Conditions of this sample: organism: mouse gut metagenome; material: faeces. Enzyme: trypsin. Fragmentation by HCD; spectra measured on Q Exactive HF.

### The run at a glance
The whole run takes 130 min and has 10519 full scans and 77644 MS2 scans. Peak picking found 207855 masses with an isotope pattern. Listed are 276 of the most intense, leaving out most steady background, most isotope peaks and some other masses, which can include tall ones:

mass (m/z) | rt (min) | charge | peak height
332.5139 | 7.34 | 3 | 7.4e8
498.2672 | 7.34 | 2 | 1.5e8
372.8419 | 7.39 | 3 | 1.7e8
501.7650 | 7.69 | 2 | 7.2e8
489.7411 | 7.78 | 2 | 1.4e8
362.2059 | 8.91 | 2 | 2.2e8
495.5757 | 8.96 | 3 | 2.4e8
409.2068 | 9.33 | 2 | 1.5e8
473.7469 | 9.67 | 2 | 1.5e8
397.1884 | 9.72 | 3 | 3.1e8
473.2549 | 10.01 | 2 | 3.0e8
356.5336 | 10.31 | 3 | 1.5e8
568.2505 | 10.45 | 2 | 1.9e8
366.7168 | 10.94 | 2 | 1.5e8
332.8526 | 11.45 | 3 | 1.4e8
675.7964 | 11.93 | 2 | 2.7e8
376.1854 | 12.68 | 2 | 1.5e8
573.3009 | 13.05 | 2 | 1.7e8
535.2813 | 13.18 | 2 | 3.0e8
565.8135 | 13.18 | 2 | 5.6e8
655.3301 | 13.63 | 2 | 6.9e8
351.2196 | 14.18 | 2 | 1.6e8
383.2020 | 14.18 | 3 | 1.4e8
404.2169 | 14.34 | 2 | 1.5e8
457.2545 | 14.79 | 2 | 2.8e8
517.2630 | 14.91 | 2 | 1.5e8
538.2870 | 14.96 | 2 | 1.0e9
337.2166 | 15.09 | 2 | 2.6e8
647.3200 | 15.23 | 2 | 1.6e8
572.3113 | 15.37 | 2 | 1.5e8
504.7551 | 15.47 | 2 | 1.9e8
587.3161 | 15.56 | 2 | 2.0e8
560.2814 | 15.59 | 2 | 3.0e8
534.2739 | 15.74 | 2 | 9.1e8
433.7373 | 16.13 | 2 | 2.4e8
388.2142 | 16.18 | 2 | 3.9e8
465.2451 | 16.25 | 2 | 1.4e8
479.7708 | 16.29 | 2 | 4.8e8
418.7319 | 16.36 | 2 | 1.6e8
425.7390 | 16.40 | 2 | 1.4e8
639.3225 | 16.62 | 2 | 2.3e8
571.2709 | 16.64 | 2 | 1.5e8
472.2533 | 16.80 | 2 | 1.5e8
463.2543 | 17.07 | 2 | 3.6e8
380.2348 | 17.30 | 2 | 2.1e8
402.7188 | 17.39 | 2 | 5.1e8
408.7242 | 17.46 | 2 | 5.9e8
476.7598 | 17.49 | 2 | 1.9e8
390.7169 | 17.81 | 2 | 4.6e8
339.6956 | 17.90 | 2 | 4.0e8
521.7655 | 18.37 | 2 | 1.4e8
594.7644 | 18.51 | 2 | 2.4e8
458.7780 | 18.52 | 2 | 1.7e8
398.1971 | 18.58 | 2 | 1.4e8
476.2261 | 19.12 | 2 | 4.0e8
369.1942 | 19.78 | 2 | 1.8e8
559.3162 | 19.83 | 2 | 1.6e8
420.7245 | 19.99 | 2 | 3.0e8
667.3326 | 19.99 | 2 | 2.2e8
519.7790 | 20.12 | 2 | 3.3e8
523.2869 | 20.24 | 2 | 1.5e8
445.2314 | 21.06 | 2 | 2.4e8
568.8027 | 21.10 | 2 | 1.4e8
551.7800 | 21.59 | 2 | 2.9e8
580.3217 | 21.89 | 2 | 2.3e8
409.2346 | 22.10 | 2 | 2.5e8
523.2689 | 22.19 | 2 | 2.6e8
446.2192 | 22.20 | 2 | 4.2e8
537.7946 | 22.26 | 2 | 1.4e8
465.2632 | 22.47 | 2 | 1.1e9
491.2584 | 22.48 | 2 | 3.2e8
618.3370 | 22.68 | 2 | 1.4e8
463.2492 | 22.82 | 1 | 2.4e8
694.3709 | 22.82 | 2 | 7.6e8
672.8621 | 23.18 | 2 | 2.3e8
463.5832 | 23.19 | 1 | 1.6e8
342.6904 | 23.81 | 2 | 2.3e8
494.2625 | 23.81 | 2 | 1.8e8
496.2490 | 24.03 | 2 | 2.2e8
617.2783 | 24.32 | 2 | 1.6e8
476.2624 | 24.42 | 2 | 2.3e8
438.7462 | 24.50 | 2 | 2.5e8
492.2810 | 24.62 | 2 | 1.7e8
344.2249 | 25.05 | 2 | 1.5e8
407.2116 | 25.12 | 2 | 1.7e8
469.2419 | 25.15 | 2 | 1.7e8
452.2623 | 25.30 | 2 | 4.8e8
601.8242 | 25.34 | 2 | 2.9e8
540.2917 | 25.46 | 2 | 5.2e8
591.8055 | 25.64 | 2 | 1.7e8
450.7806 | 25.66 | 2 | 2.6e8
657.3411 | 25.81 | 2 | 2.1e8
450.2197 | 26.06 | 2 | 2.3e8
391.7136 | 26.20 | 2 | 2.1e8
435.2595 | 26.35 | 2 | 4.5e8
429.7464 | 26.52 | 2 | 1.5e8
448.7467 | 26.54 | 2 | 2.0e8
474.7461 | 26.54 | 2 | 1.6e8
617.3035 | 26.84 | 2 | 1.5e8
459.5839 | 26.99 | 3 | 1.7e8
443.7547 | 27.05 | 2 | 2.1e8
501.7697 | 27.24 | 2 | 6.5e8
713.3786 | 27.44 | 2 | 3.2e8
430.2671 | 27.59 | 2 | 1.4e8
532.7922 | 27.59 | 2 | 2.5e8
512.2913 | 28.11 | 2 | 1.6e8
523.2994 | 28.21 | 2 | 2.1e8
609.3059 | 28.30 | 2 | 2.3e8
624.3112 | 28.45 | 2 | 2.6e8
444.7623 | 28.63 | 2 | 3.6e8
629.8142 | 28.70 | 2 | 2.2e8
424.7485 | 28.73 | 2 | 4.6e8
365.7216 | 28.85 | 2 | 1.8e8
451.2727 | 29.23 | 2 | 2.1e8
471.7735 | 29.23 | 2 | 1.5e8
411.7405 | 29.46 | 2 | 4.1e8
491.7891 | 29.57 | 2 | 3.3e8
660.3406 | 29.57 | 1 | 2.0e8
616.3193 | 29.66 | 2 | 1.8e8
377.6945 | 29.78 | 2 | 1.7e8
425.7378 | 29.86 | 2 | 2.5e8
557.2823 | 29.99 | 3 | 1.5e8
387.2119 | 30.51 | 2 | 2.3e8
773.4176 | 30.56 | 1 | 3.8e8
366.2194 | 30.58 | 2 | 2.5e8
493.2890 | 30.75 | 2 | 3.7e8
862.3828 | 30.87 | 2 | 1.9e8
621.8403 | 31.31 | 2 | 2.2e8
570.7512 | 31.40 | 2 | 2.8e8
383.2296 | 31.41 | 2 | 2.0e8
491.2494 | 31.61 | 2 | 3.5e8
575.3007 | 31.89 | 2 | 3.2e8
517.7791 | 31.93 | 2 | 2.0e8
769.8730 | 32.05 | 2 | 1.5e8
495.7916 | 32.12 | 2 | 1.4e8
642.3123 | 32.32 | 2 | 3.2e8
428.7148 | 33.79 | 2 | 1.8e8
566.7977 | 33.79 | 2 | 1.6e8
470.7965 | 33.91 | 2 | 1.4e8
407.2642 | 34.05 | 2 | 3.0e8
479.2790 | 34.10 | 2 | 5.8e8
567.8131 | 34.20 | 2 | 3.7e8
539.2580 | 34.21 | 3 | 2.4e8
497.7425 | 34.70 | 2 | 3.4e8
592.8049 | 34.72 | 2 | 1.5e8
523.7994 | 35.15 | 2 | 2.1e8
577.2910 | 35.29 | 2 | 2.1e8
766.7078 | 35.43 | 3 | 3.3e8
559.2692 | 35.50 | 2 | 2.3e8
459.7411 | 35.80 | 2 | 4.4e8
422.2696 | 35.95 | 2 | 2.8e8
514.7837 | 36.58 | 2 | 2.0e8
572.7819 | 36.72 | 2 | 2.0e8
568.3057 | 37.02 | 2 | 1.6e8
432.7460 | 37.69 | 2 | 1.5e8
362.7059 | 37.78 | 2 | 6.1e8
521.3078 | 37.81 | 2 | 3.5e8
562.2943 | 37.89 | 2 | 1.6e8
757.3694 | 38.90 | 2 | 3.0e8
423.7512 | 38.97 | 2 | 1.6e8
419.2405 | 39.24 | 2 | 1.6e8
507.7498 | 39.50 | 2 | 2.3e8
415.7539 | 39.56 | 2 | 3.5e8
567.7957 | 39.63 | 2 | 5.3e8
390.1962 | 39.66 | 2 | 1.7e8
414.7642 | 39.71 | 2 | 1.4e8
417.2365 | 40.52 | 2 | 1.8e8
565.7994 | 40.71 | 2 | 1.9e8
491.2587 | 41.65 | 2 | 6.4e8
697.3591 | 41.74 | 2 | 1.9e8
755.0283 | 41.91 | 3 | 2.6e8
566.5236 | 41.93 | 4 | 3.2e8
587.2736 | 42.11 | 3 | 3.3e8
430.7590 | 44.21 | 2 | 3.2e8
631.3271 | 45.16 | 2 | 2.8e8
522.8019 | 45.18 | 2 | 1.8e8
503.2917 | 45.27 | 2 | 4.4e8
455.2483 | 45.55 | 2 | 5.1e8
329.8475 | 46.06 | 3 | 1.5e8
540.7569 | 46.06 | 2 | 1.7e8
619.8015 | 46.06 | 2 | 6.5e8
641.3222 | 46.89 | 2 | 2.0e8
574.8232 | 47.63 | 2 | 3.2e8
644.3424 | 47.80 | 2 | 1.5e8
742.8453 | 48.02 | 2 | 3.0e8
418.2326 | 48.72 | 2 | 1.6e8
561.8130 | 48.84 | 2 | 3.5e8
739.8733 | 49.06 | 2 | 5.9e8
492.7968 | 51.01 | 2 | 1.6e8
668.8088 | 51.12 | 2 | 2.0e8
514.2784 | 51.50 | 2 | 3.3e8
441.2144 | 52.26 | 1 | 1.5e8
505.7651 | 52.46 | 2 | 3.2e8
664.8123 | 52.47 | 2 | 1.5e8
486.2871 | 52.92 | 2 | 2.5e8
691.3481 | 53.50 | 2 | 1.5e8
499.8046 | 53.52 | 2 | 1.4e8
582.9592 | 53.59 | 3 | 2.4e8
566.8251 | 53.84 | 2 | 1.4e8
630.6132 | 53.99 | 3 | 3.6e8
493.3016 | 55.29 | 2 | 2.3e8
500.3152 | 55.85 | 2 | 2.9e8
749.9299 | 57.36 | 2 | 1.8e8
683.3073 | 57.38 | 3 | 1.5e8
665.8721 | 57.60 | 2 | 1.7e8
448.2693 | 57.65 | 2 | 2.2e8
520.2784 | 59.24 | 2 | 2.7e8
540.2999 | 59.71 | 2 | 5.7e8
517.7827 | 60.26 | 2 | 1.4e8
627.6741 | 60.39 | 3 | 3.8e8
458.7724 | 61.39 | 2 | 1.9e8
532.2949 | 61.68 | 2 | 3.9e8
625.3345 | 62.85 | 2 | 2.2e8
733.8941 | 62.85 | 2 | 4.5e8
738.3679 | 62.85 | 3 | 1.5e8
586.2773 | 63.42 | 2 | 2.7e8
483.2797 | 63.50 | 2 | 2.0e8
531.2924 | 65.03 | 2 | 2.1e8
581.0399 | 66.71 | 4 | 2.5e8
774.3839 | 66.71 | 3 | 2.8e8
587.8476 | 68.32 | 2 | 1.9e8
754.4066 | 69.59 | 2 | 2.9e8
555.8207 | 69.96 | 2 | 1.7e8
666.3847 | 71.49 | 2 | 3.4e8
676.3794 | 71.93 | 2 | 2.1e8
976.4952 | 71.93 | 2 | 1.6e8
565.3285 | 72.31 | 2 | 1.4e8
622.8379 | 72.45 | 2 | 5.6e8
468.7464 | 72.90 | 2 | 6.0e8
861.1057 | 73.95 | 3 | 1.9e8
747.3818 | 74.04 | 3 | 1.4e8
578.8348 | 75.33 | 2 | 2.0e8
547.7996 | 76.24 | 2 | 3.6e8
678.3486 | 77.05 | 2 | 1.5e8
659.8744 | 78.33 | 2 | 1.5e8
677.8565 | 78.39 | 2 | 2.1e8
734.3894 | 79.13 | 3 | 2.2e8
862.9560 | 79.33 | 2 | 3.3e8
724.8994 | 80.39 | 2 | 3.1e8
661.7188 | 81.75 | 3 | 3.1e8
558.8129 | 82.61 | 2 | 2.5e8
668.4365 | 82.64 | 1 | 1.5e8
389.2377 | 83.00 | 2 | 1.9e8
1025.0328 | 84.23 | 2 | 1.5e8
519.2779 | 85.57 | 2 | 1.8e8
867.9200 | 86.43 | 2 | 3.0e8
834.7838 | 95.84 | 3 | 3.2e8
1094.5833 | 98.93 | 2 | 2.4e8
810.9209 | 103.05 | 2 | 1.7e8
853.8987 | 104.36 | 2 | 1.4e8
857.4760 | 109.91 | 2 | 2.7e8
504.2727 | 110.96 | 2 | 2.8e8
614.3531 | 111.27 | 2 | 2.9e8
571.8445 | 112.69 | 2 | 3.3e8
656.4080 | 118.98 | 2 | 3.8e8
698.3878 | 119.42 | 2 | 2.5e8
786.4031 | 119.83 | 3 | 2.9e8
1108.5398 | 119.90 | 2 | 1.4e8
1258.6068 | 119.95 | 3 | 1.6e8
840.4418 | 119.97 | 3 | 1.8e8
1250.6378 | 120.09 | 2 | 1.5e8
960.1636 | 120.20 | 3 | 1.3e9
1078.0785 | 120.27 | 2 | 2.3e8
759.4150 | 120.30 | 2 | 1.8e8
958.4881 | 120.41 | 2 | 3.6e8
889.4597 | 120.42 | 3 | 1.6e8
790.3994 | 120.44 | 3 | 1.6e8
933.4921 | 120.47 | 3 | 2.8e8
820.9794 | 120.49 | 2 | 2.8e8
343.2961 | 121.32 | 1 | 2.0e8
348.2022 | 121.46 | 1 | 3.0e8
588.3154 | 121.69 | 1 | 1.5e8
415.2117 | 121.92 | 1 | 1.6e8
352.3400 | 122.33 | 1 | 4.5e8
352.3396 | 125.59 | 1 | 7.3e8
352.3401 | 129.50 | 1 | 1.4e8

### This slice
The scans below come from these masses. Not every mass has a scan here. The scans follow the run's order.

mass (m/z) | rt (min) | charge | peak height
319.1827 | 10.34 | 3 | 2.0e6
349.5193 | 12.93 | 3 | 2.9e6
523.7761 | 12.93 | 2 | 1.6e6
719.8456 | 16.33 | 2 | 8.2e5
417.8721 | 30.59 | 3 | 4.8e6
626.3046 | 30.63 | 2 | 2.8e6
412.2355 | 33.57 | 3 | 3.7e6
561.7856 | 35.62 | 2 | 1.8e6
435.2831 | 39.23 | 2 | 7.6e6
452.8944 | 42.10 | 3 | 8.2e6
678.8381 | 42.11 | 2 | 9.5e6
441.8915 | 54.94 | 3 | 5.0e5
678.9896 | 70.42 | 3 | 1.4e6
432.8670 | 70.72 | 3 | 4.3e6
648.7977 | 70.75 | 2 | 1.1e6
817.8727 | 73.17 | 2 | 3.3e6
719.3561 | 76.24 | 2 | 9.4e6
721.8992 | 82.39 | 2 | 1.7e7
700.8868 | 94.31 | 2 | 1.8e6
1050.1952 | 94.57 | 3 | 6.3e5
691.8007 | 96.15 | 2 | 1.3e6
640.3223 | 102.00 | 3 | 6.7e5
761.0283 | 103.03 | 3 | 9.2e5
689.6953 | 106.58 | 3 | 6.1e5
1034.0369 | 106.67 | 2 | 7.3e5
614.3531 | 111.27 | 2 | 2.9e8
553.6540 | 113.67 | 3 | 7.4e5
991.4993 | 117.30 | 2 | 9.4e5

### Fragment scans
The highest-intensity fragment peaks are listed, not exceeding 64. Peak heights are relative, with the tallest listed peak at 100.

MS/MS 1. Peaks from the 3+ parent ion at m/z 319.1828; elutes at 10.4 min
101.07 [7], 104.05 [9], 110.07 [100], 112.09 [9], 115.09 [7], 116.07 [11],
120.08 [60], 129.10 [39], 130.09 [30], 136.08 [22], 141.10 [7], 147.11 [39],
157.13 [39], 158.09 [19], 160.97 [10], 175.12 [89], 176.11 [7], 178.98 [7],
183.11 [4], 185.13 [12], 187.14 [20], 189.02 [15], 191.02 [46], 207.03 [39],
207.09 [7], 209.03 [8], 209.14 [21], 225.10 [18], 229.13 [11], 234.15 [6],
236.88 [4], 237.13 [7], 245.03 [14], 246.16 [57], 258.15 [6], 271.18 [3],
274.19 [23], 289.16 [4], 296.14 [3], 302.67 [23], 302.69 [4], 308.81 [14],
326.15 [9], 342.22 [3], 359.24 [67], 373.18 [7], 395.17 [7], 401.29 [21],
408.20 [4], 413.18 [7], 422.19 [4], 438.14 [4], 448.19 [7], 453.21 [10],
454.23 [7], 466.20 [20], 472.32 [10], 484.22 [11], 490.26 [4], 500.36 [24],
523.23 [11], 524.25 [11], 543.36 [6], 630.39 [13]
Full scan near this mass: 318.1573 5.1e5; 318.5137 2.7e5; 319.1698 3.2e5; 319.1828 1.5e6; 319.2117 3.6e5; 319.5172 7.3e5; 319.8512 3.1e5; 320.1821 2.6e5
Fragment ions: 110.07 -> imm(H), 175.12 -> y1, 359.24 -> y3, 246.16 -> y2, 466.20 -> b5-H2O, 158.09 -> y1-NH3, 630.39 -> y6, 229.13 -> y2-NH3, 484.22 -> b5, 472.32 -> y4, 112.09 -> imm(R-NH3), 326.15 -> b3, 395.17 -> b4-H2O, 413.18 -> b4, 543.36 -> y5, 296.14 -> internal HSA, 342.22 -> y3-NH3
Proposed peptide: TSHSAILAR - 98%

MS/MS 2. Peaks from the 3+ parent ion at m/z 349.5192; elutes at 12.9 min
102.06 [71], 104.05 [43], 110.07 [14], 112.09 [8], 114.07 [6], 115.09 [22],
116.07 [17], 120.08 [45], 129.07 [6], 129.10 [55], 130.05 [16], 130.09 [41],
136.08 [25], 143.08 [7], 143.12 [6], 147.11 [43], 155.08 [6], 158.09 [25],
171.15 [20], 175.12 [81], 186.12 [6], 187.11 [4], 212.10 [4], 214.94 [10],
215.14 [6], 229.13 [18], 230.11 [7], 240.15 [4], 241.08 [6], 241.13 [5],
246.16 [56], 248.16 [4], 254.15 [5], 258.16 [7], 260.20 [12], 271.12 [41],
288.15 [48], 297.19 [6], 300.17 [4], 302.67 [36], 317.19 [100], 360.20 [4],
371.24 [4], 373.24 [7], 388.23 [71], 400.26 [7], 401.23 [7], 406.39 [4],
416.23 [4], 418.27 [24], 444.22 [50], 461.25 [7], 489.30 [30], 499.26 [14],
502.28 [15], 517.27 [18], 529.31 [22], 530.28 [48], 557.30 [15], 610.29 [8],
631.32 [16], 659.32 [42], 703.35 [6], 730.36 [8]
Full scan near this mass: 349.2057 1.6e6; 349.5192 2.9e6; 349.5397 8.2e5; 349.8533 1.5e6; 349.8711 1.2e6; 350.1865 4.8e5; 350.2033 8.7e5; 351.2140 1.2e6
Fragment ions: 317.19 -> y3, 175.12 -> y1, 102.06 -> imm(E), 388.23 -> y4, 246.16 -> y2, 530.28 -> b4, 288.15 -> b2, 104.05 -> imm(M), 659.32 -> b5, 271.12 -> b2-NH3, 158.09 -> y1-NH3, 115.09 -> internal AA-CO, 517.27 -> y5, 229.13 -> y2-NH3, 631.32 -> a5, 502.28 -> a4, 499.26 -> y5-H2O, 112.09 -> imm(R-NH3), 730.36 -> b6, 401.23 -> b3, 143.08 -> internal AA, 373.24 -> a3, 300.17 -> y3-NH3
Proposed peptide: MRIEEAAAR - 99%

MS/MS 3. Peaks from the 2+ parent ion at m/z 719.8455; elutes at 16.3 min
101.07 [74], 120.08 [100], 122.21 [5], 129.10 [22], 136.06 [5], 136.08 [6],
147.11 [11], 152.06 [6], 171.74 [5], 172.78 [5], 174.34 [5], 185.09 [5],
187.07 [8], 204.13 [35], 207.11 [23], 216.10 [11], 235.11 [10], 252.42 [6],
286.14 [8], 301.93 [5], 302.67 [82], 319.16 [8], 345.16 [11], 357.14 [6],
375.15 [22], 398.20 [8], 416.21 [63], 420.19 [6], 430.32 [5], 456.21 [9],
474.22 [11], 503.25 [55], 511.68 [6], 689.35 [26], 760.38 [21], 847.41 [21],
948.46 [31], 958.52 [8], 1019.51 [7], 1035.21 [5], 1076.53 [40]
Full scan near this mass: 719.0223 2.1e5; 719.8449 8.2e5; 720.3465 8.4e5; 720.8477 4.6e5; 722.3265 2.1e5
Fragment ions: 120.08 -> imm(F), 101.07 -> imm(Q), 416.21 -> y4, 503.25 -> y5, 1076.53 -> y12, 204.13 -> y2, 948.46 -> y10, 689.35 -> y7, 207.11 -> a2, 129.10 -> y1-H2O, 847.41 -> y9, 760.38 -> y8, 147.11 -> y1, 345.16 -> b3-H2O, 216.10 -> internal SQ, 235.11 -> b2, 319.16 -> y3, 398.20 -> y4-H2O, 1019.51 -> y11, 357.14 -> internal SPDG, 420.19 -> b4, 185.09 -> internal SP
Proposed peptide: FSQGATSASVSPDGK - 99%

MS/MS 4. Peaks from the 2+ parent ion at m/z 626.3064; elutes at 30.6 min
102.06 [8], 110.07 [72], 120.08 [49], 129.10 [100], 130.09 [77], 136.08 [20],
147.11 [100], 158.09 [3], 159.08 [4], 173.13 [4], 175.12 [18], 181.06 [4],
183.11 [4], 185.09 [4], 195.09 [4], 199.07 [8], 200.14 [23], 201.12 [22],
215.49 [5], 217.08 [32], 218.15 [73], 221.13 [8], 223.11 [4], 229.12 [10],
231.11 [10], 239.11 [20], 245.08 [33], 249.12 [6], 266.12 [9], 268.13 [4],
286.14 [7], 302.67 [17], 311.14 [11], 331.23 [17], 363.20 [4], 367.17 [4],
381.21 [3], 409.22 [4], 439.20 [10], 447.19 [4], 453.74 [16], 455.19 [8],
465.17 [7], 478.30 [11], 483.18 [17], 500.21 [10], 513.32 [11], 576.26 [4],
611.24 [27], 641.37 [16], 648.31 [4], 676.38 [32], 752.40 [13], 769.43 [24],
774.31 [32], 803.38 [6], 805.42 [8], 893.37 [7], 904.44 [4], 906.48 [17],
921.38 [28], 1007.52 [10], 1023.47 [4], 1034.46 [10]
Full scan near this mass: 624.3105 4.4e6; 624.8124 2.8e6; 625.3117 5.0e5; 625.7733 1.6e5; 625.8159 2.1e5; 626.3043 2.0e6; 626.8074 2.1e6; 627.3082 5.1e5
Fragment ions: 147.11 -> y1, 129.10 -> y1-H2O, 130.09 -> y1-NH3, 218.15 -> y2, 110.07 -> imm(H), 120.08 -> imm(F), 245.08 -> b2, 774.31 -> b6, 217.08 -> a2, 921.38 -> b7, 611.24 -> b5, 769.43 -> y6, 200.14 -> y2-H2O, 201.12 -> y2-NH3, 239.11 -> internal TH, 136.08 -> imm(Y), 483.18 -> b4, 331.23 -> y3, 906.48 -> y7, 641.37 -> y5, 453.74 -> y7²⁺, 752.40 -> y6-NH3, 478.30 -> y4, 311.14 -> internal YF, 1034.46 -> b8, 439.20 -> internal QYF, 266.12 -> internal HQ, 102.06 -> imm(E), 455.19 -> a4, 465.17 -> b4-H2O, 893.37 -> a7, 576.26 -> internal HQYF, 367.17 -> internal THQ
Proposed peptide: DETHQYFLAK - 99%

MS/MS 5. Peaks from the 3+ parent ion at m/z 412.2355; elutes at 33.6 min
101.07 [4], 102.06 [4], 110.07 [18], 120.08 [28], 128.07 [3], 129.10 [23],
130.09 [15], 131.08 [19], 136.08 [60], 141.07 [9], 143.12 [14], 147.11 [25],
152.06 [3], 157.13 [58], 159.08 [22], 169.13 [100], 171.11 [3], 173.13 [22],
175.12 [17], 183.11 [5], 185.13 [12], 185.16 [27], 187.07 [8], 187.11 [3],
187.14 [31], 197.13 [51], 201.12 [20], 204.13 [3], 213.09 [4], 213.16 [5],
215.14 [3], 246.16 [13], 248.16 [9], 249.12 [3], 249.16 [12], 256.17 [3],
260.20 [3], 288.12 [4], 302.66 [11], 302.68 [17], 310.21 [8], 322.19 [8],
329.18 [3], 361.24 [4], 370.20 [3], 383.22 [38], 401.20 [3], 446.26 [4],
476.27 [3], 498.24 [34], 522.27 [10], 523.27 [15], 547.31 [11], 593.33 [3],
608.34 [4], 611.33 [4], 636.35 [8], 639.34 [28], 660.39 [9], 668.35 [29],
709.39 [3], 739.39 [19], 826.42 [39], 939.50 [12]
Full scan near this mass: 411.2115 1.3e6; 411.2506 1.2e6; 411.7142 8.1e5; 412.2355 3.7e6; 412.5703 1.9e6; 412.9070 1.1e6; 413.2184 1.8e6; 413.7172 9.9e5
Fragment ions: 169.13 -> a2, 197.13 -> b2, 826.42 -> y8, 383.22 -> y3, 498.24 -> y4, 668.35 -> y6, 739.39 -> y7, 110.07 -> imm(H), 175.12 -> y1, 246.16 -> y2, 939.50 -> y9, 310.21 -> internal PVL, 611.33 -> y5, 329.18 -> internal LSAG, 370.20 -> y7²⁺
Proposed peptide: VPVLSAGIDHAR - 99%

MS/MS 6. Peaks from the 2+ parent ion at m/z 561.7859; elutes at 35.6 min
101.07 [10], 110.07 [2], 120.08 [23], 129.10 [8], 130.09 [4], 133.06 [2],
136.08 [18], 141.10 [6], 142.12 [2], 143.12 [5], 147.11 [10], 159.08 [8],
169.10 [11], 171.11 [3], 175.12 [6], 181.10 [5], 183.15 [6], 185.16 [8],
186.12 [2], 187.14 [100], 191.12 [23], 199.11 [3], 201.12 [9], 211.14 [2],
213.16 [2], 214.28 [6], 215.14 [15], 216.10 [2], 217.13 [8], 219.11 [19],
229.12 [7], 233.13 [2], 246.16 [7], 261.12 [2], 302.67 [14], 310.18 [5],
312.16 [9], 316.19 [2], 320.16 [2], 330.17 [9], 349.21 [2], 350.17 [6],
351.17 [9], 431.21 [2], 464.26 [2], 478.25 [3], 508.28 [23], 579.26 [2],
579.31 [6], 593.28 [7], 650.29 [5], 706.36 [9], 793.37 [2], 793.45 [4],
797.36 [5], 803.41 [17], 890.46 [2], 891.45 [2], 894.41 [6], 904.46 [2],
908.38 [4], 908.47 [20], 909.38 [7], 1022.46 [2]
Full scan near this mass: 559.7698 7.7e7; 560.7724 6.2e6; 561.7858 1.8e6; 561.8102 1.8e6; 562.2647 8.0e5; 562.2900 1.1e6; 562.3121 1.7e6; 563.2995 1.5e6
Fragment ions: none made
Proposed peptide: no confident match

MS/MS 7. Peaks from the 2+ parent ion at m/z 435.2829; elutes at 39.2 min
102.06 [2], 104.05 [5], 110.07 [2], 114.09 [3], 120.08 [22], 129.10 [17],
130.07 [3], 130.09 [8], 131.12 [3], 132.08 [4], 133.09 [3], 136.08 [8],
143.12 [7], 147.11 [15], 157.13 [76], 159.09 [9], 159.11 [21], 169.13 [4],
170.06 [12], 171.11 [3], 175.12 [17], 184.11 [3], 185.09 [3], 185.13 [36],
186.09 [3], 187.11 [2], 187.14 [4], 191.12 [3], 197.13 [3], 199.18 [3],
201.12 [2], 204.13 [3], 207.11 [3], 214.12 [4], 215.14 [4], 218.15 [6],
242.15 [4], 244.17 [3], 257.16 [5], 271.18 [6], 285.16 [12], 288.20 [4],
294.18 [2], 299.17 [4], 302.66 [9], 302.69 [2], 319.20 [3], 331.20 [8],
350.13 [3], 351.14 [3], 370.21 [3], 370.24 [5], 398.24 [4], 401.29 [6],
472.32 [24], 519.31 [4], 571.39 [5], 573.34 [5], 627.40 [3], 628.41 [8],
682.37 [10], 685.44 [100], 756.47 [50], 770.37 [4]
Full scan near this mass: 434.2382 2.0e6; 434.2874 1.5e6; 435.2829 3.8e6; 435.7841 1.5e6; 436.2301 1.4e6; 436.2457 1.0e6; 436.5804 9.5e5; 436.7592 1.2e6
Fragment ions: none made
Proposed peptide: none found

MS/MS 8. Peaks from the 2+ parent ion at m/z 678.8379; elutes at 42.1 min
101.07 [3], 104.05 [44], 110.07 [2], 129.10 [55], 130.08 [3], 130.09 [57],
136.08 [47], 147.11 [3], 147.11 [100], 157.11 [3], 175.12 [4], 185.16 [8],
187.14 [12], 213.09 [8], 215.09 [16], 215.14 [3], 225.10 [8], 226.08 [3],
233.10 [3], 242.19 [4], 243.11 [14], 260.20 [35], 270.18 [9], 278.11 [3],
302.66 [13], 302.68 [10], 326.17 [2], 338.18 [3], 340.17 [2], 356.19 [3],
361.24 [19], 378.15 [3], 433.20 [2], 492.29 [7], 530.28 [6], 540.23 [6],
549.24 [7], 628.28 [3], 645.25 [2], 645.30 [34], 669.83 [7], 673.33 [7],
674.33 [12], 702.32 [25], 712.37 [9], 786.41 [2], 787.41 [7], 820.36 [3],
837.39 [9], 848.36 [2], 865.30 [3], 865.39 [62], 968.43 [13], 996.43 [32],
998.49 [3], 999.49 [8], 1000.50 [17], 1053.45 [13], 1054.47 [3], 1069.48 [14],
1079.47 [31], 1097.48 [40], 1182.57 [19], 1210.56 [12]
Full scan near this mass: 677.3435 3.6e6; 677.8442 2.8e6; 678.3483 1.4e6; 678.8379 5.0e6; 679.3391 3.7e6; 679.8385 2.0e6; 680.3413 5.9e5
Fragment ions: 147.11 -> y1, 865.39 -> b7, 130.09 -> y1-NH3, 129.10 -> y1-H2O, 136.08 -> imm(Y), 104.05 -> imm(M), 1097.48 -> b9, 260.20 -> y2, 645.30 -> b5, 996.43 -> b8, 1079.47 -> b9-H2O, 702.32 -> b6, 361.24 -> y3, 1182.57 -> a10, 215.09 -> internal MT-H2O, 1069.48 -> a9, 968.43 -> a8, 674.33 -> a6, 1210.56 -> b10, 187.14 -> internal TI-CO, 837.39 -> a7, 712.37 -> y6, 549.24 -> b9²⁺, 669.83 -> p-H2O²⁺, 492.29 -> y4, 540.23 -> b9-H2O²⁺, 530.28 -> b4, 242.19 -> y2-H2O, 233.10 -> internal MT, 215.14 -> internal TI, 628.28 -> b5-NH3, 848.36 -> b7-NH3, 433.20 -> b7²⁺
Proposed peptide: RMLEDGYMTIK - 99%
Another precursor seems to contribute: QNLPDLPAASGDR/2 at m/z 677.34, with 175.12 -> y1, 243.11 -> b2, 356.19 -> b3, 673.33 -> y7, 786.41 -> y8, 998.49 -> y10

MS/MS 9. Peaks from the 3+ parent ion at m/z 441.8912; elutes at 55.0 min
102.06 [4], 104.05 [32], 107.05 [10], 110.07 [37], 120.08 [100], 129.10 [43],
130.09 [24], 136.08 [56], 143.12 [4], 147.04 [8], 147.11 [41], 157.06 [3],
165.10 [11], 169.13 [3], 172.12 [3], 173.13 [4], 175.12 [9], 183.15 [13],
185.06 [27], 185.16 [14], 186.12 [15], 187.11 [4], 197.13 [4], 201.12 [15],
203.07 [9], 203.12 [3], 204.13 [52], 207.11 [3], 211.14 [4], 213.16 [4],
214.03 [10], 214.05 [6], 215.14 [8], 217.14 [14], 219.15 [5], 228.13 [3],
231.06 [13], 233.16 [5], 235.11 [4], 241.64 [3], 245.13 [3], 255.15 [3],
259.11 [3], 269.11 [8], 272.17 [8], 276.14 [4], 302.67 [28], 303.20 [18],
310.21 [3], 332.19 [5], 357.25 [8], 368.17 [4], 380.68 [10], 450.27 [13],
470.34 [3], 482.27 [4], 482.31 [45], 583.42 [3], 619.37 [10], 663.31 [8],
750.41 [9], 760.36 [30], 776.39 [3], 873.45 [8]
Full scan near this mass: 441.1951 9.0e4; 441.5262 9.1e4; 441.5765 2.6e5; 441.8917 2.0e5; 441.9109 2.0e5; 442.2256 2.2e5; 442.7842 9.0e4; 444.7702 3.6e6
Fragment ions: 482.31 -> y4, 110.07 -> imm(H), 104.05 -> imm(M), 231.06 -> b2, 619.37 -> y5, 203.07 -> a2, 175.12 -> y1, 750.41 -> y6, 272.17 -> y2, 368.17 -> internal VMH, 255.15 -> y2-NH3
Proposed peptide: DDMIVMHPLPR - 99%

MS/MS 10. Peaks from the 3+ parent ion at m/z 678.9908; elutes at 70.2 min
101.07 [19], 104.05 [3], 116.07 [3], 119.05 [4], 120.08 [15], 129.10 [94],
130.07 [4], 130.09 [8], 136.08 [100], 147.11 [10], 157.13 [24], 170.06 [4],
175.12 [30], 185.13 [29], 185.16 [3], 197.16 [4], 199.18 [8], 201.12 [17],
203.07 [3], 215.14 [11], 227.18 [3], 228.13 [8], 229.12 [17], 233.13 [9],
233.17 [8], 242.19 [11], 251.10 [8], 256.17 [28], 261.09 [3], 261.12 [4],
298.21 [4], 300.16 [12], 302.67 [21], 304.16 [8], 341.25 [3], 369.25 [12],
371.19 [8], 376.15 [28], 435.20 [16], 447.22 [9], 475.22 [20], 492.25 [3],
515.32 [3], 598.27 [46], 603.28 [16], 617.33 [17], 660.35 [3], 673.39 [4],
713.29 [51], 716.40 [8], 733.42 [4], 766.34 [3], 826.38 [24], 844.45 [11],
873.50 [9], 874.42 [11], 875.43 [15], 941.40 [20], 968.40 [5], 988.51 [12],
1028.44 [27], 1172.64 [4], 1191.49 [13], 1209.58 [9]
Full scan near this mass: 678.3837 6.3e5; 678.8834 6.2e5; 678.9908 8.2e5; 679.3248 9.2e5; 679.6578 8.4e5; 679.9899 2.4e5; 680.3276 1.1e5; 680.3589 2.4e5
Fragment ions: 136.08 -> imm(Y), 713.29 -> y5, 598.27 -> y4, 175.12 -> y1, 376.15 -> internal PYD, 1028.44 -> y8, 826.38 -> y6, 475.22 -> internal PYDV, 941.40 -> y7, 101.07 -> imm(Q), 617.33 -> b5, 229.12 -> internal DI, 201.12 -> internal DI-CO, 435.20 -> y3, 603.28 -> internal PYDVQ, 1191.49 -> y9, 844.45 -> b7, 242.19 -> b2, 233.13 -> internal PY-CO, 1209.58 -> b10, 228.13 -> internal VQ, 304.16 -> y2, 251.10 -> internal YS, 716.40 -> b6, 261.12 -> internal PY, 203.07 -> internal SD, 104.05 -> imm(M), 261.09 -> internal ME, 766.34 -> internal PYDVQY
Proposed peptide: KIPYDVQYSDIDYMER - 99%

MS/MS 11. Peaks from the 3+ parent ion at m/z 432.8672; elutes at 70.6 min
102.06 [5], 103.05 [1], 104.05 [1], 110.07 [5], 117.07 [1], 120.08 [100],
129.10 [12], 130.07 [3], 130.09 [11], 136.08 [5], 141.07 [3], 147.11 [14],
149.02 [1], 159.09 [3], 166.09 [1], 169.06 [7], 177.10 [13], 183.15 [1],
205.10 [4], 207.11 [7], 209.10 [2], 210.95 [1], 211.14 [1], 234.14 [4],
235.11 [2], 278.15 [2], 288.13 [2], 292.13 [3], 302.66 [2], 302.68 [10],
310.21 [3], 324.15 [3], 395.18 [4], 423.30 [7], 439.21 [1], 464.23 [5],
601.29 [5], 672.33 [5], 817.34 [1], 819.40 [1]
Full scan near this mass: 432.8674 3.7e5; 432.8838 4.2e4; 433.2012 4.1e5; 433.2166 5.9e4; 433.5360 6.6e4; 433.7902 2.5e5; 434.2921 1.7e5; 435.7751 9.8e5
Fragment ions: 120.08 -> imm(F), 147.11 -> y1, 177.10 -> internal GF-CO, 129.10 -> y1-H2O, 130.09 -> y1-NH3, 207.11 -> internal FS-CO, 169.06 -> b2-H2O, 672.33 -> y5, 464.23 -> y3, 601.29 -> y4, 110.07 -> imm(H), 102.06 -> a1, 205.10 -> internal GF, 395.18 -> internal AHW, 292.13 -> internal GFS, 324.15 -> internal HW, 159.09 -> imm(W), 278.15 -> y2, 235.11 -> internal FS, 209.10 -> internal AH, 104.05 -> imm(M), 819.40 -> y6
Proposed peptide: EGFSGFAHWMK - 99%

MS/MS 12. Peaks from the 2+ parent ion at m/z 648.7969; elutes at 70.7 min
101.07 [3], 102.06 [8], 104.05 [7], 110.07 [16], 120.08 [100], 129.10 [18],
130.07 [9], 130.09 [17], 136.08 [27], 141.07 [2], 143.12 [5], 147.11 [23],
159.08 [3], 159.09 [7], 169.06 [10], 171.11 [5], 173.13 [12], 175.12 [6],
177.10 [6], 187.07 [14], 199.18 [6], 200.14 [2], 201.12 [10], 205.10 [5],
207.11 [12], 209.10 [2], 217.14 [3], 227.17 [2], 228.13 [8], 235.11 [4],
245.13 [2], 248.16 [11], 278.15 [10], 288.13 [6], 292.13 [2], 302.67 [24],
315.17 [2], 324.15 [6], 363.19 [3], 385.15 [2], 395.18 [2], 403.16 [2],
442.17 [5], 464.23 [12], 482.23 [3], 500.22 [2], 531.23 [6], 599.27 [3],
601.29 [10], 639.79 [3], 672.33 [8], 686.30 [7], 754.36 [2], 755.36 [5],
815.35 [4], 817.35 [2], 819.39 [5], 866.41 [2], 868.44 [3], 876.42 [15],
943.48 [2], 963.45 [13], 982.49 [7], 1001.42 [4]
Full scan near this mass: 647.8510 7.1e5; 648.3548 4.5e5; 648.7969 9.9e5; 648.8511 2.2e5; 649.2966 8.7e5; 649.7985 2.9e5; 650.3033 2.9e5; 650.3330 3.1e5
The same neutral mass as scan 11, at another charge and at about the same time. Shared peaks include that scan's y1, y2, y3, y4, y5 and y6.
Fragment ions: 120.08 -> imm(F), 147.11 -> y1, 129.10 -> y1-H2O, 130.09 -> y1-NH3, 110.07 -> imm(H), 876.42 -> y7, 187.07 -> b2, 963.45 -> y8, 207.11 -> internal FS-CO, 464.23 -> y3, 278.15 -> y2, 169.06 -> b2-H2O, 601.29 -> y4, 672.33 -> y5, 102.06 -> a1, 159.09 -> imm(W), 104.05 -> imm(M), 177.10 -> internal GF-CO, 324.15 -> internal HW, 819.39 -> y6, 205.10 -> internal GF, 815.35 -> b8-H2O, 235.11 -> internal FS, 1001.42 -> b9-H2O, 482.23 -> y8²⁺, 159.08 -> a2, 639.79 -> p-H2O²⁺, 395.18 -> internal AHW, 292.13 -> internal GFS, 209.10 -> internal AH, 403.16 -> b4-H2O
Proposed peptide: EGFSGFAHWMK - 99%

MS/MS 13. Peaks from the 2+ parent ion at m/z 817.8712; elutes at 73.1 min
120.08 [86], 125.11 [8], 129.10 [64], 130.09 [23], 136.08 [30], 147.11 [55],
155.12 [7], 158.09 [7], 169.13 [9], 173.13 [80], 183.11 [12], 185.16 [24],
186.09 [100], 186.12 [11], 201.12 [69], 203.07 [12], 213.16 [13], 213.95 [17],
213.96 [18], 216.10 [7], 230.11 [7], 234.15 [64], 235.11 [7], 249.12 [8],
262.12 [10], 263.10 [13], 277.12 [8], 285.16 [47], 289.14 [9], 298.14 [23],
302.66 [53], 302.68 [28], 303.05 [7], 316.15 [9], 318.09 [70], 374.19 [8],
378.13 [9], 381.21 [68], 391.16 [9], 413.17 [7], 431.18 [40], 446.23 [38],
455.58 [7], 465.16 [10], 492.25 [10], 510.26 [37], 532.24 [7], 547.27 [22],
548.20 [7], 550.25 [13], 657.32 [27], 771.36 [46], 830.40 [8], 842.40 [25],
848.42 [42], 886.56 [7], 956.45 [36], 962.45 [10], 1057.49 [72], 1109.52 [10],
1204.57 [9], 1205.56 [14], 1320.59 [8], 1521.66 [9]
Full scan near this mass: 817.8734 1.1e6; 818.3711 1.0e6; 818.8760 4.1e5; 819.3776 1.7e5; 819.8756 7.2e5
Fragment ions: 186.09 -> internal NA, 120.08 -> imm(F), 173.13 -> a2, 1057.49 -> y9, 318.09 -> internal SDD, 201.12 -> b2, 381.21 -> y3, 129.10 -> y1-H2O, 234.15 -> y2, 147.11 -> y1, 771.36 -> y6, 431.18 -> b4, 510.26 -> y4, 956.45 -> y8, 657.32 -> y5, 842.40 -> y7, 298.14 -> b3-H2O, 130.09 -> y1-NH3, 263.10 -> internal DF, 203.07 -> internal SD, 183.11 -> b2-H2O, 465.16 -> internal SDDF, 492.25 -> y4-H2O, 262.12 -> internal NF, 391.16 -> internal NFE, 1521.66 -> y13, 1204.57 -> y10, 378.13 -> internal DDF, 316.15 -> b3, 277.12 -> internal FE, 249.12 -> internal FT, 158.09 -> internal NA-CO, 216.10 -> internal TN, 235.11 -> internal FS, 413.17 -> b4-H2O
Proposed peptide: LSDDFTNANFEFSK - 99%

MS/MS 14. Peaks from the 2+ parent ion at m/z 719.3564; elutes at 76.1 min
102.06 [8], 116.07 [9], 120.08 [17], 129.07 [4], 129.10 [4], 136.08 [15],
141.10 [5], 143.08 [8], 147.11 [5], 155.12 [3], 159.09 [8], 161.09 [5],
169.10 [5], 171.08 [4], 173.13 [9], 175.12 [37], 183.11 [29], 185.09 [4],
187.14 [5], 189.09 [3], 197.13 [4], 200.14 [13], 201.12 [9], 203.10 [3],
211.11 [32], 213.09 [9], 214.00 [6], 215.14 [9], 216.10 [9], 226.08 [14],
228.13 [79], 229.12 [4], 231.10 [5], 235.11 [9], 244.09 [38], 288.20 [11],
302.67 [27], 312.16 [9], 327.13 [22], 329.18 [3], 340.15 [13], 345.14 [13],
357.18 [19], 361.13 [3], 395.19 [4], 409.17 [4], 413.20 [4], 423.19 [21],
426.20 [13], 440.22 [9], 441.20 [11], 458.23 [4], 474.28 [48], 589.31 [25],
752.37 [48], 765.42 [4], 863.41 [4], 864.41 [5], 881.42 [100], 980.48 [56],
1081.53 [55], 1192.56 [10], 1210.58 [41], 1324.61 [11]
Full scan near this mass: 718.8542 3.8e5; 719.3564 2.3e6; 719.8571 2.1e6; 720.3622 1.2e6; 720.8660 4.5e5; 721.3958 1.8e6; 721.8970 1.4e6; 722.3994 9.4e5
Fragment ions: 881.42 -> y6, 228.13 -> b2, 980.48 -> y7, 1081.53 -> y8, 474.28 -> y3, 752.37 -> y5, 1210.58 -> y9, 244.09 -> internal NE, 175.12 -> y1, 211.11 -> b2-NH3, 183.11 -> internal TV-H2O, 589.31 -> y4, 327.13 -> internal NET-H2O, 357.18 -> b3, 136.08 -> imm(Y), 226.08 -> internal NE-H2O, 345.14 -> internal NET, 200.14 -> a2, 340.15 -> b3-NH3, 1324.61 -> y10, 441.20 -> b4-NH3, 288.20 -> y2, 1192.56 -> y9-H2O, 201.12 -> internal TV, 440.22 -> b4-H2O, 213.09 -> internal ET-H2O, 216.10 -> internal NE-CO, 173.13 -> internal TV-CO, 159.09 -> imm(W), 102.06 -> imm(E), 231.10 -> internal ET, 458.23 -> b4, 863.41 -> y6-H2O, 229.12 -> internal VE, 203.10 -> internal ET-CO, 329.18 -> a3
Proposed peptide: INETVEYDWLR - 99%

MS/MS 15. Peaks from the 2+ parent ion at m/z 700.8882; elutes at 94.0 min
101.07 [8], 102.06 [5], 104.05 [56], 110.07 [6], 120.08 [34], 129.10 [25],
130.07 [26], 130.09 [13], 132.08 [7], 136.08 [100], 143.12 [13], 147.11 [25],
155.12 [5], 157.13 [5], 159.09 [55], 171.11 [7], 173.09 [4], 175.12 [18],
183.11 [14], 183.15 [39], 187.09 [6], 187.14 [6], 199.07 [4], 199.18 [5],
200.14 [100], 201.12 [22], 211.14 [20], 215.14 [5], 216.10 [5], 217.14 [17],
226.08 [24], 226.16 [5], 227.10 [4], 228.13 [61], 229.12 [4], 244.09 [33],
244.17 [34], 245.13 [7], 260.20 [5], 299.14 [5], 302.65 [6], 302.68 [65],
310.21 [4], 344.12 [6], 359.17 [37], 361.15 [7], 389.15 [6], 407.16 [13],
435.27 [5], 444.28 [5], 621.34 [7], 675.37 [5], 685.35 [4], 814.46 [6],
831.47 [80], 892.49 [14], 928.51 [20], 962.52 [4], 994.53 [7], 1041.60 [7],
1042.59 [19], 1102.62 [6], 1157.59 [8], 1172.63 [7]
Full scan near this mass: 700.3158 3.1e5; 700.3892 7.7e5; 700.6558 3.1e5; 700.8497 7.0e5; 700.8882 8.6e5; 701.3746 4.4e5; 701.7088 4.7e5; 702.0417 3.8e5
Fragment ions: 200.14 -> a2, 228.13 -> b2, 104.05 -> imm(M), 359.17 -> b3, 244.17 -> y2, 147.11 -> y1, 129.10 -> y1-H2O, 928.51 -> y8, 1042.59 -> y9 isotope, 130.09 -> y1-NH3, 101.07 -> imm(Q), 1041.60 -> y9, 1172.63 -> y10, 814.46 -> y7, 226.16 -> y2-H2O, 102.06 -> imm(E), 444.28 -> y4
Proposed peptide: NLMINLEQSLPK selected as M+1 - 99%

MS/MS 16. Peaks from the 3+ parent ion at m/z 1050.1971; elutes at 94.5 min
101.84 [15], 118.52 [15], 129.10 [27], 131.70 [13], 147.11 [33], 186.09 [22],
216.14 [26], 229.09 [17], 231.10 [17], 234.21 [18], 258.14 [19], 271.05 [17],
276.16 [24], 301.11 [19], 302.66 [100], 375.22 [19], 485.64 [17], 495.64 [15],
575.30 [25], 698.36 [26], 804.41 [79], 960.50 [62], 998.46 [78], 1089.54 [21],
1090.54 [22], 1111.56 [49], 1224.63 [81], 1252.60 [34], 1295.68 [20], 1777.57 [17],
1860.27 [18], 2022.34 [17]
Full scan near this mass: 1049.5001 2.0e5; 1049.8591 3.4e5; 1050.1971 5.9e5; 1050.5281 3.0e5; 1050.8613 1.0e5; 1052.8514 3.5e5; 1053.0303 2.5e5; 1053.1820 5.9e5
Fragment ions: 1224.63 -> b11, 804.41 -> y7, 998.46 -> b9, 960.50 -> y9, 1111.56 -> b10, 1252.60 -> y11, 147.11 -> y1, 129.10 -> y1-H2O, 698.36 -> b6, 575.30 -> y5, 276.16 -> y2, 186.09 -> internal GQ, 1090.54 -> y10 isotope, 1089.54 -> y10, 1295.68 -> b12, 375.22 -> y3, 258.14 -> y2-H2O, 301.11 -> internal GQD, 229.09 -> internal NN
Proposed peptide: RVNQAEGQDLIATSANNLYEGVTQAEVEK selected as M+1 - 85%; or something unlisted - 15%

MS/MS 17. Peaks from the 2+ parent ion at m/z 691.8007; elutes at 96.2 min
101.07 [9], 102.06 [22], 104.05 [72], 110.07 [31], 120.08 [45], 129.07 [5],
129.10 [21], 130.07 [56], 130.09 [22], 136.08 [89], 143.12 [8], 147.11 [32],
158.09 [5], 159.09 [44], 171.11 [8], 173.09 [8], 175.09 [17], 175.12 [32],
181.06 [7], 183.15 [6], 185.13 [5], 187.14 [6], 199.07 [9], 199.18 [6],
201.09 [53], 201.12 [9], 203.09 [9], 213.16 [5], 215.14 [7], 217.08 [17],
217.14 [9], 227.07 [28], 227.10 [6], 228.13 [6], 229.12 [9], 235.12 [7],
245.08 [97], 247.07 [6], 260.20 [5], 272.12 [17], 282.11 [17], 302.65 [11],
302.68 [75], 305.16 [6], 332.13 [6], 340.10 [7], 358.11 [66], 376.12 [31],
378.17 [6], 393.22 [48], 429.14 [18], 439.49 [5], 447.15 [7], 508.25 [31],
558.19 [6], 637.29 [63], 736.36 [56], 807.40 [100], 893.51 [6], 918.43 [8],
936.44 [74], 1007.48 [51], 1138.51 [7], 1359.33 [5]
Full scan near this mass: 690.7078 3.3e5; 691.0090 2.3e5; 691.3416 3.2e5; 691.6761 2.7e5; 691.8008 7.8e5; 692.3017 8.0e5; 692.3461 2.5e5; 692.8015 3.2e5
Fragment ions: none made
Proposed peptide: none found

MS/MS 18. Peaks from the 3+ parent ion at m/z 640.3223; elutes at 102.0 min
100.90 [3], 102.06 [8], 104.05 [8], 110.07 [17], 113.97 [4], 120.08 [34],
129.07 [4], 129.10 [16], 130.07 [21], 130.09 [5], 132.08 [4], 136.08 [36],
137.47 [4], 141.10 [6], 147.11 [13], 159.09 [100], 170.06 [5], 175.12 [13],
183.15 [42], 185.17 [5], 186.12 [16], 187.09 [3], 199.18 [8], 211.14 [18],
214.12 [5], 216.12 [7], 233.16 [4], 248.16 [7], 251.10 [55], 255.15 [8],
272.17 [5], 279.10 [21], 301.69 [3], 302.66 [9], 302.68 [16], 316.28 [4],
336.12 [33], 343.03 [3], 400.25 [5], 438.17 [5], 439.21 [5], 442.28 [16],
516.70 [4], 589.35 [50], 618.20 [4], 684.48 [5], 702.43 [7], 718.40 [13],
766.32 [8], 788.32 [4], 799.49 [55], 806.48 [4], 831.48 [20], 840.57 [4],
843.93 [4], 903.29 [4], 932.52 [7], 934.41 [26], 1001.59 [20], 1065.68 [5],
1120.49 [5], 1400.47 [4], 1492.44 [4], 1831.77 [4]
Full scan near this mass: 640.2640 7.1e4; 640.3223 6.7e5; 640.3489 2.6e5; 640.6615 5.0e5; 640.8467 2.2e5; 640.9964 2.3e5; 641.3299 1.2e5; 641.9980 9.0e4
Fragment ions: 159.09 -> imm(W), 799.49 -> y7, 589.35 -> y5, 183.15 -> internal PI-CO, 120.08 -> imm(F), 934.41 -> b9, 211.14 -> internal PI, 110.07 -> imm(H), 442.28 -> y4, 175.12 -> y1, 104.05 -> imm(M), 766.32 -> b7, 255.15 -> y2-NH3, 702.43 -> y6, 1120.49 -> b10, 272.17 -> y2, 400.25 -> y7²⁺, 439.21 -> b4
Proposed peptide: MAVHPDDPAWPIFGLPR - 90%

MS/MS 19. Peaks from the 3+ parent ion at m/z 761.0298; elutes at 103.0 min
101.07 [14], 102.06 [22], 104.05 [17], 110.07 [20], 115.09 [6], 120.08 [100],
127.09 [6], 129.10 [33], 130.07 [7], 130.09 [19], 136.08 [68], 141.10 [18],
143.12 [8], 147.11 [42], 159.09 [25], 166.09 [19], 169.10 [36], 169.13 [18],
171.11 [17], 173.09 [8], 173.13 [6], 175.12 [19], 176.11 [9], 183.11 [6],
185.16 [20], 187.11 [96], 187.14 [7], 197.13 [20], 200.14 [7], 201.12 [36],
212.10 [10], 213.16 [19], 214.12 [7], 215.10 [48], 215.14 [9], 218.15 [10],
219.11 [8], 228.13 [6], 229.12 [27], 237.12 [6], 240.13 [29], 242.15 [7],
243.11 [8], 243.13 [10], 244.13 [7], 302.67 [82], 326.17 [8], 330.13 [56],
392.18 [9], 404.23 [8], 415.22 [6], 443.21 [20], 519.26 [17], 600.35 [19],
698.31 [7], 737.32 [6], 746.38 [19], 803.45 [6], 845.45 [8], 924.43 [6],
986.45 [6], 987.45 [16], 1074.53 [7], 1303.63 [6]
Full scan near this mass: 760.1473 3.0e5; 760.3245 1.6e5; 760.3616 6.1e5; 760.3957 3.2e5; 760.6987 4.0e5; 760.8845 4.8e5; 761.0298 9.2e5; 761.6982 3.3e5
Fragment ions: 187.11 -> a2, 136.08 -> imm(Y), 330.13 -> b3, 215.10 -> b2, 147.11 -> y1, 201.12 -> y2-NH3, 169.10 -> internal PA, 129.10 -> y1-H2O, 240.13 -> internal PAA, 229.12 -> internal DI, 159.09 -> imm(W), 443.21 -> b4, 130.09 -> y1-NH3, 746.38 -> y6, 141.10 -> internal PA-CO, 104.05 -> imm(M), 519.26 -> y4, 101.07 -> imm(Q), 218.15 -> y2, 392.18 -> internal DIY, 845.45 -> y7, 243.11 -> internal QN, 173.09 -> internal AT, 404.23 -> y3, 200.14 -> y2-H2O, 244.13 -> internal AAT, 1074.53 -> y9, 214.12 -> internal VN, 228.13 -> internal NL, 415.22 -> a4, 737.32 -> b6, 1303.63 -> y11
Proposed peptide: DVDIYMPAATQNDVNLDWAK selected as M+2 - 98%

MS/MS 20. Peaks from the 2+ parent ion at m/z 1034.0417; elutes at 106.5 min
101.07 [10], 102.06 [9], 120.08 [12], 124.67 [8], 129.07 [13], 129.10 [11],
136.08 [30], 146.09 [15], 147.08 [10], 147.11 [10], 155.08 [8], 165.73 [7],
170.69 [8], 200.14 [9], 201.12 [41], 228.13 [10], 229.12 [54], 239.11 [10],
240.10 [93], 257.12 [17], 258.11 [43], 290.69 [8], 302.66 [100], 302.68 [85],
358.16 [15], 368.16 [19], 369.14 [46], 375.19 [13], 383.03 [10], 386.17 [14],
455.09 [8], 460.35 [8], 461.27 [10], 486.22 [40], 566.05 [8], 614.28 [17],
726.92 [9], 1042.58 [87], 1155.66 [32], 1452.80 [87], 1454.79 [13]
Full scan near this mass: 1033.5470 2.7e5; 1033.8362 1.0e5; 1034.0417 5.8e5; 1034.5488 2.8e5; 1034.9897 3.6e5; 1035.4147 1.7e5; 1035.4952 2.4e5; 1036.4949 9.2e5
Fragment ions: 1042.58 -> y9, 1452.80 -> y13, 229.12 -> b2, 201.12 -> a2, 486.22 -> b4, 1155.66 -> y10, 368.16 -> internal EQQ-H2O, 614.28 -> b5, 358.16 -> b3, 386.17 -> internal EQQ, 129.10 -> y1-H2O, 101.07 -> imm(Q), 461.27 -> y4, 147.11 -> y1, 102.06 -> imm(E)
Proposed peptide: VEEQQPEALPEEILNTVK selected as M+1 - 90%

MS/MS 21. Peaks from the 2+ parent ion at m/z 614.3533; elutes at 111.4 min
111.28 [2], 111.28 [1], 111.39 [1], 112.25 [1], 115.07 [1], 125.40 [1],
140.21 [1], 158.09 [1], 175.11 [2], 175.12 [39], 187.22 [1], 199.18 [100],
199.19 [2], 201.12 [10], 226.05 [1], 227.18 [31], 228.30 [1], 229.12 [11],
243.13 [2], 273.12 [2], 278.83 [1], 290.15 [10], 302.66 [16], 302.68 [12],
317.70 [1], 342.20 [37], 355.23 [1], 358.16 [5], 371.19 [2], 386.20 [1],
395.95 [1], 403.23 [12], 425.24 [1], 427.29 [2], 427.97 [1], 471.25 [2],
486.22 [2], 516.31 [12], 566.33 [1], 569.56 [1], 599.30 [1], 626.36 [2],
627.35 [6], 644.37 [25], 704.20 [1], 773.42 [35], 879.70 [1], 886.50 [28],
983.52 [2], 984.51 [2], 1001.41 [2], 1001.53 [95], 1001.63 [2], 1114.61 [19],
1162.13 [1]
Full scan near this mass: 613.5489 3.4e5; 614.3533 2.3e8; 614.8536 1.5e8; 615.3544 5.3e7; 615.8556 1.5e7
Fragment ions: 199.18 -> a2, 1001.53 -> y8, 175.12 -> y1, 342.20 -> b3, 773.42 -> y6, 227.18 -> b2, 886.50 -> y7, 644.37 -> y5, 1114.61 -> y9, 403.23 -> y3, 516.31 -> y4, 229.12 -> internal LD, 290.15 -> y2, 201.12 -> internal LD-CO, 627.35 -> y5-NH3, 358.16 -> internal DIE, 243.13 -> internal IE, 371.19 -> internal IEQ, 626.36 -> y5-H2O, 983.52 -> y8-H2O, 486.22 -> internal DIEQ, 984.51 -> y8-NH3, 273.12 -> y2-NH3, 471.25 -> internal LDIE, 386.20 -> y3-NH3, 158.09 -> y1-NH3, 355.23 -> internal QLL
Proposed peptide: ILDIEQLLDR - 75%; or something unlisted - 25%

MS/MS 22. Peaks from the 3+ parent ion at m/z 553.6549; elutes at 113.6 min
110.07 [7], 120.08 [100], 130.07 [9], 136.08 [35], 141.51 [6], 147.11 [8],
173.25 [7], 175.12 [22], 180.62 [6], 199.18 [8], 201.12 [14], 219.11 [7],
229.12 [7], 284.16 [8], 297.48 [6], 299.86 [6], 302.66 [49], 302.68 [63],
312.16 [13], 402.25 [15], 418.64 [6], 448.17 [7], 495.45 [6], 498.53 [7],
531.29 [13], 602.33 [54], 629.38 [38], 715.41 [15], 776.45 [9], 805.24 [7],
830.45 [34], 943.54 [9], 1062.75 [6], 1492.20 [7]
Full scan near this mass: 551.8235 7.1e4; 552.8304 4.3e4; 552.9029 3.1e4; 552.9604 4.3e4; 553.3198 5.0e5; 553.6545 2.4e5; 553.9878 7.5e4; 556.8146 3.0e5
Fragment ions: 120.08 -> imm(F), 602.33 -> y5, 830.45 -> b7, 175.12 -> y1, 715.41 -> y6, 402.25 -> y3, 201.12 -> internal DL-CO, 531.29 -> y4, 943.54 -> b8, 229.12 -> internal DL
Proposed peptide: LRDLFGQLLAEVQR selected as M+1 - 90%

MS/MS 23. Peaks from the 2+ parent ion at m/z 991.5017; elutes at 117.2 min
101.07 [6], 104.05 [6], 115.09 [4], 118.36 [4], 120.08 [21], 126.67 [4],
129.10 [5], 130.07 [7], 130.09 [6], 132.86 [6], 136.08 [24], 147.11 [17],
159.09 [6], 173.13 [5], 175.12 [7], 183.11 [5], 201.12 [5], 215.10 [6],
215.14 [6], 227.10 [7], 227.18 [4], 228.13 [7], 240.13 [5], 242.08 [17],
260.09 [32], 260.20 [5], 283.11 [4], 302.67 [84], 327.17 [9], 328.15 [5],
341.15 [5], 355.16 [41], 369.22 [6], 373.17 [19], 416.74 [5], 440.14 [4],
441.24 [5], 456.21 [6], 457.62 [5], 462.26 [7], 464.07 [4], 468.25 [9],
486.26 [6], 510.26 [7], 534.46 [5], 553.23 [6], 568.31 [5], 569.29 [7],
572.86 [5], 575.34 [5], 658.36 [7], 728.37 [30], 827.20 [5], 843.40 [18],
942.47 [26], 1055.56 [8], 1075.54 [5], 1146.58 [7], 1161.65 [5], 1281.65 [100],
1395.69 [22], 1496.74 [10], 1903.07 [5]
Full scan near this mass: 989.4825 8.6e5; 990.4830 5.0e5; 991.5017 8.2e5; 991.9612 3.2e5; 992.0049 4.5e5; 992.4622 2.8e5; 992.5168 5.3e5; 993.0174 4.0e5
Fragment ions: 1281.65 -> y11, 355.16 -> b4-H2O, 260.09 -> b3, 728.37 -> y6, 942.47 -> y8, 136.08 -> imm(Y), 1395.69 -> y12, 120.08 -> imm(F), 373.17 -> b4, 843.40 -> y7, 242.08 -> b3-H2O, 1496.74 -> y13, 468.25 -> b5-H2O, 1055.56 -> y9, 175.12 -> y1, 227.10 -> internal PE, 569.29 -> b6-H2O, 510.26 -> y4, 486.26 -> b5, 215.14 -> internal LT, 215.10 -> internal VD, 173.13 -> internal SI-CO, 201.12 -> internal SI, 341.15 -> internal NPE, 183.11 -> internal SI-H2O, 227.18 -> internal IL
Proposed peptide: DGSILTNPEIVDAFTYAR - 99%

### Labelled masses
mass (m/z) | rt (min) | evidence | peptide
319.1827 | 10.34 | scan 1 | TSHSAILAR
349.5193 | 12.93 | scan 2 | MRIEEAAAR
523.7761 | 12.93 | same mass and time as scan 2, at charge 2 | MRIEEAAAR
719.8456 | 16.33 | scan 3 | FSQGATSASVSPDGK
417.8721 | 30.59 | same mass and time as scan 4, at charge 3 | DETHQYFLAK
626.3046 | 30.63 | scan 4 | DETHQYFLAK
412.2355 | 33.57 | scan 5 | VPVLSAGIDHAR
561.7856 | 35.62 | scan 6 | not assigned
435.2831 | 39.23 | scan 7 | not assigned
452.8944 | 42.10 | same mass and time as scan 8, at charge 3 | RMLEDGYMTIK
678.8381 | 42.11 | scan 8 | RMLEDGYMTIK
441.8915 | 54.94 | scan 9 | DDMIVMHPLPR
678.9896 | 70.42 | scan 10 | KIPYDVQYSDIDYMER
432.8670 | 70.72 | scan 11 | EGFSGFAHWMK
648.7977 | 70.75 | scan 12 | EGFSGFAHWMK
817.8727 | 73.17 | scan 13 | LSDDFTNANFEFSK
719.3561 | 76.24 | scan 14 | INETVEYDWLR
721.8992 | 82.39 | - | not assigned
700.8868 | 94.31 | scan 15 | NLMINLEQSLPK selected as M+1
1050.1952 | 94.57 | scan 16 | RVNQAEGQDLIATSANNLYEGVTQAEVEK selected as M+1
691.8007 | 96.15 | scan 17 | not assigned
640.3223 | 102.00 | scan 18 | MAVHPDDPAWPIFGLPR
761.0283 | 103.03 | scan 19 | DVDIYMPAATQNDVNLDWAK selected as M+2
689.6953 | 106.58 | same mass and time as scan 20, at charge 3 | VEEQQPEALPEEILNTVK selected as M+1
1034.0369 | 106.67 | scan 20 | VEEQQPEALPEEILNTVK selected as M+1
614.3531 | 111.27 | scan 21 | ILDIEQLLDR (uncertain)
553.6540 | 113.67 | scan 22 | LRDLFGQLLAEVQR selected as M+1
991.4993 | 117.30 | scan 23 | DGSILTNPEIVDAFTYAR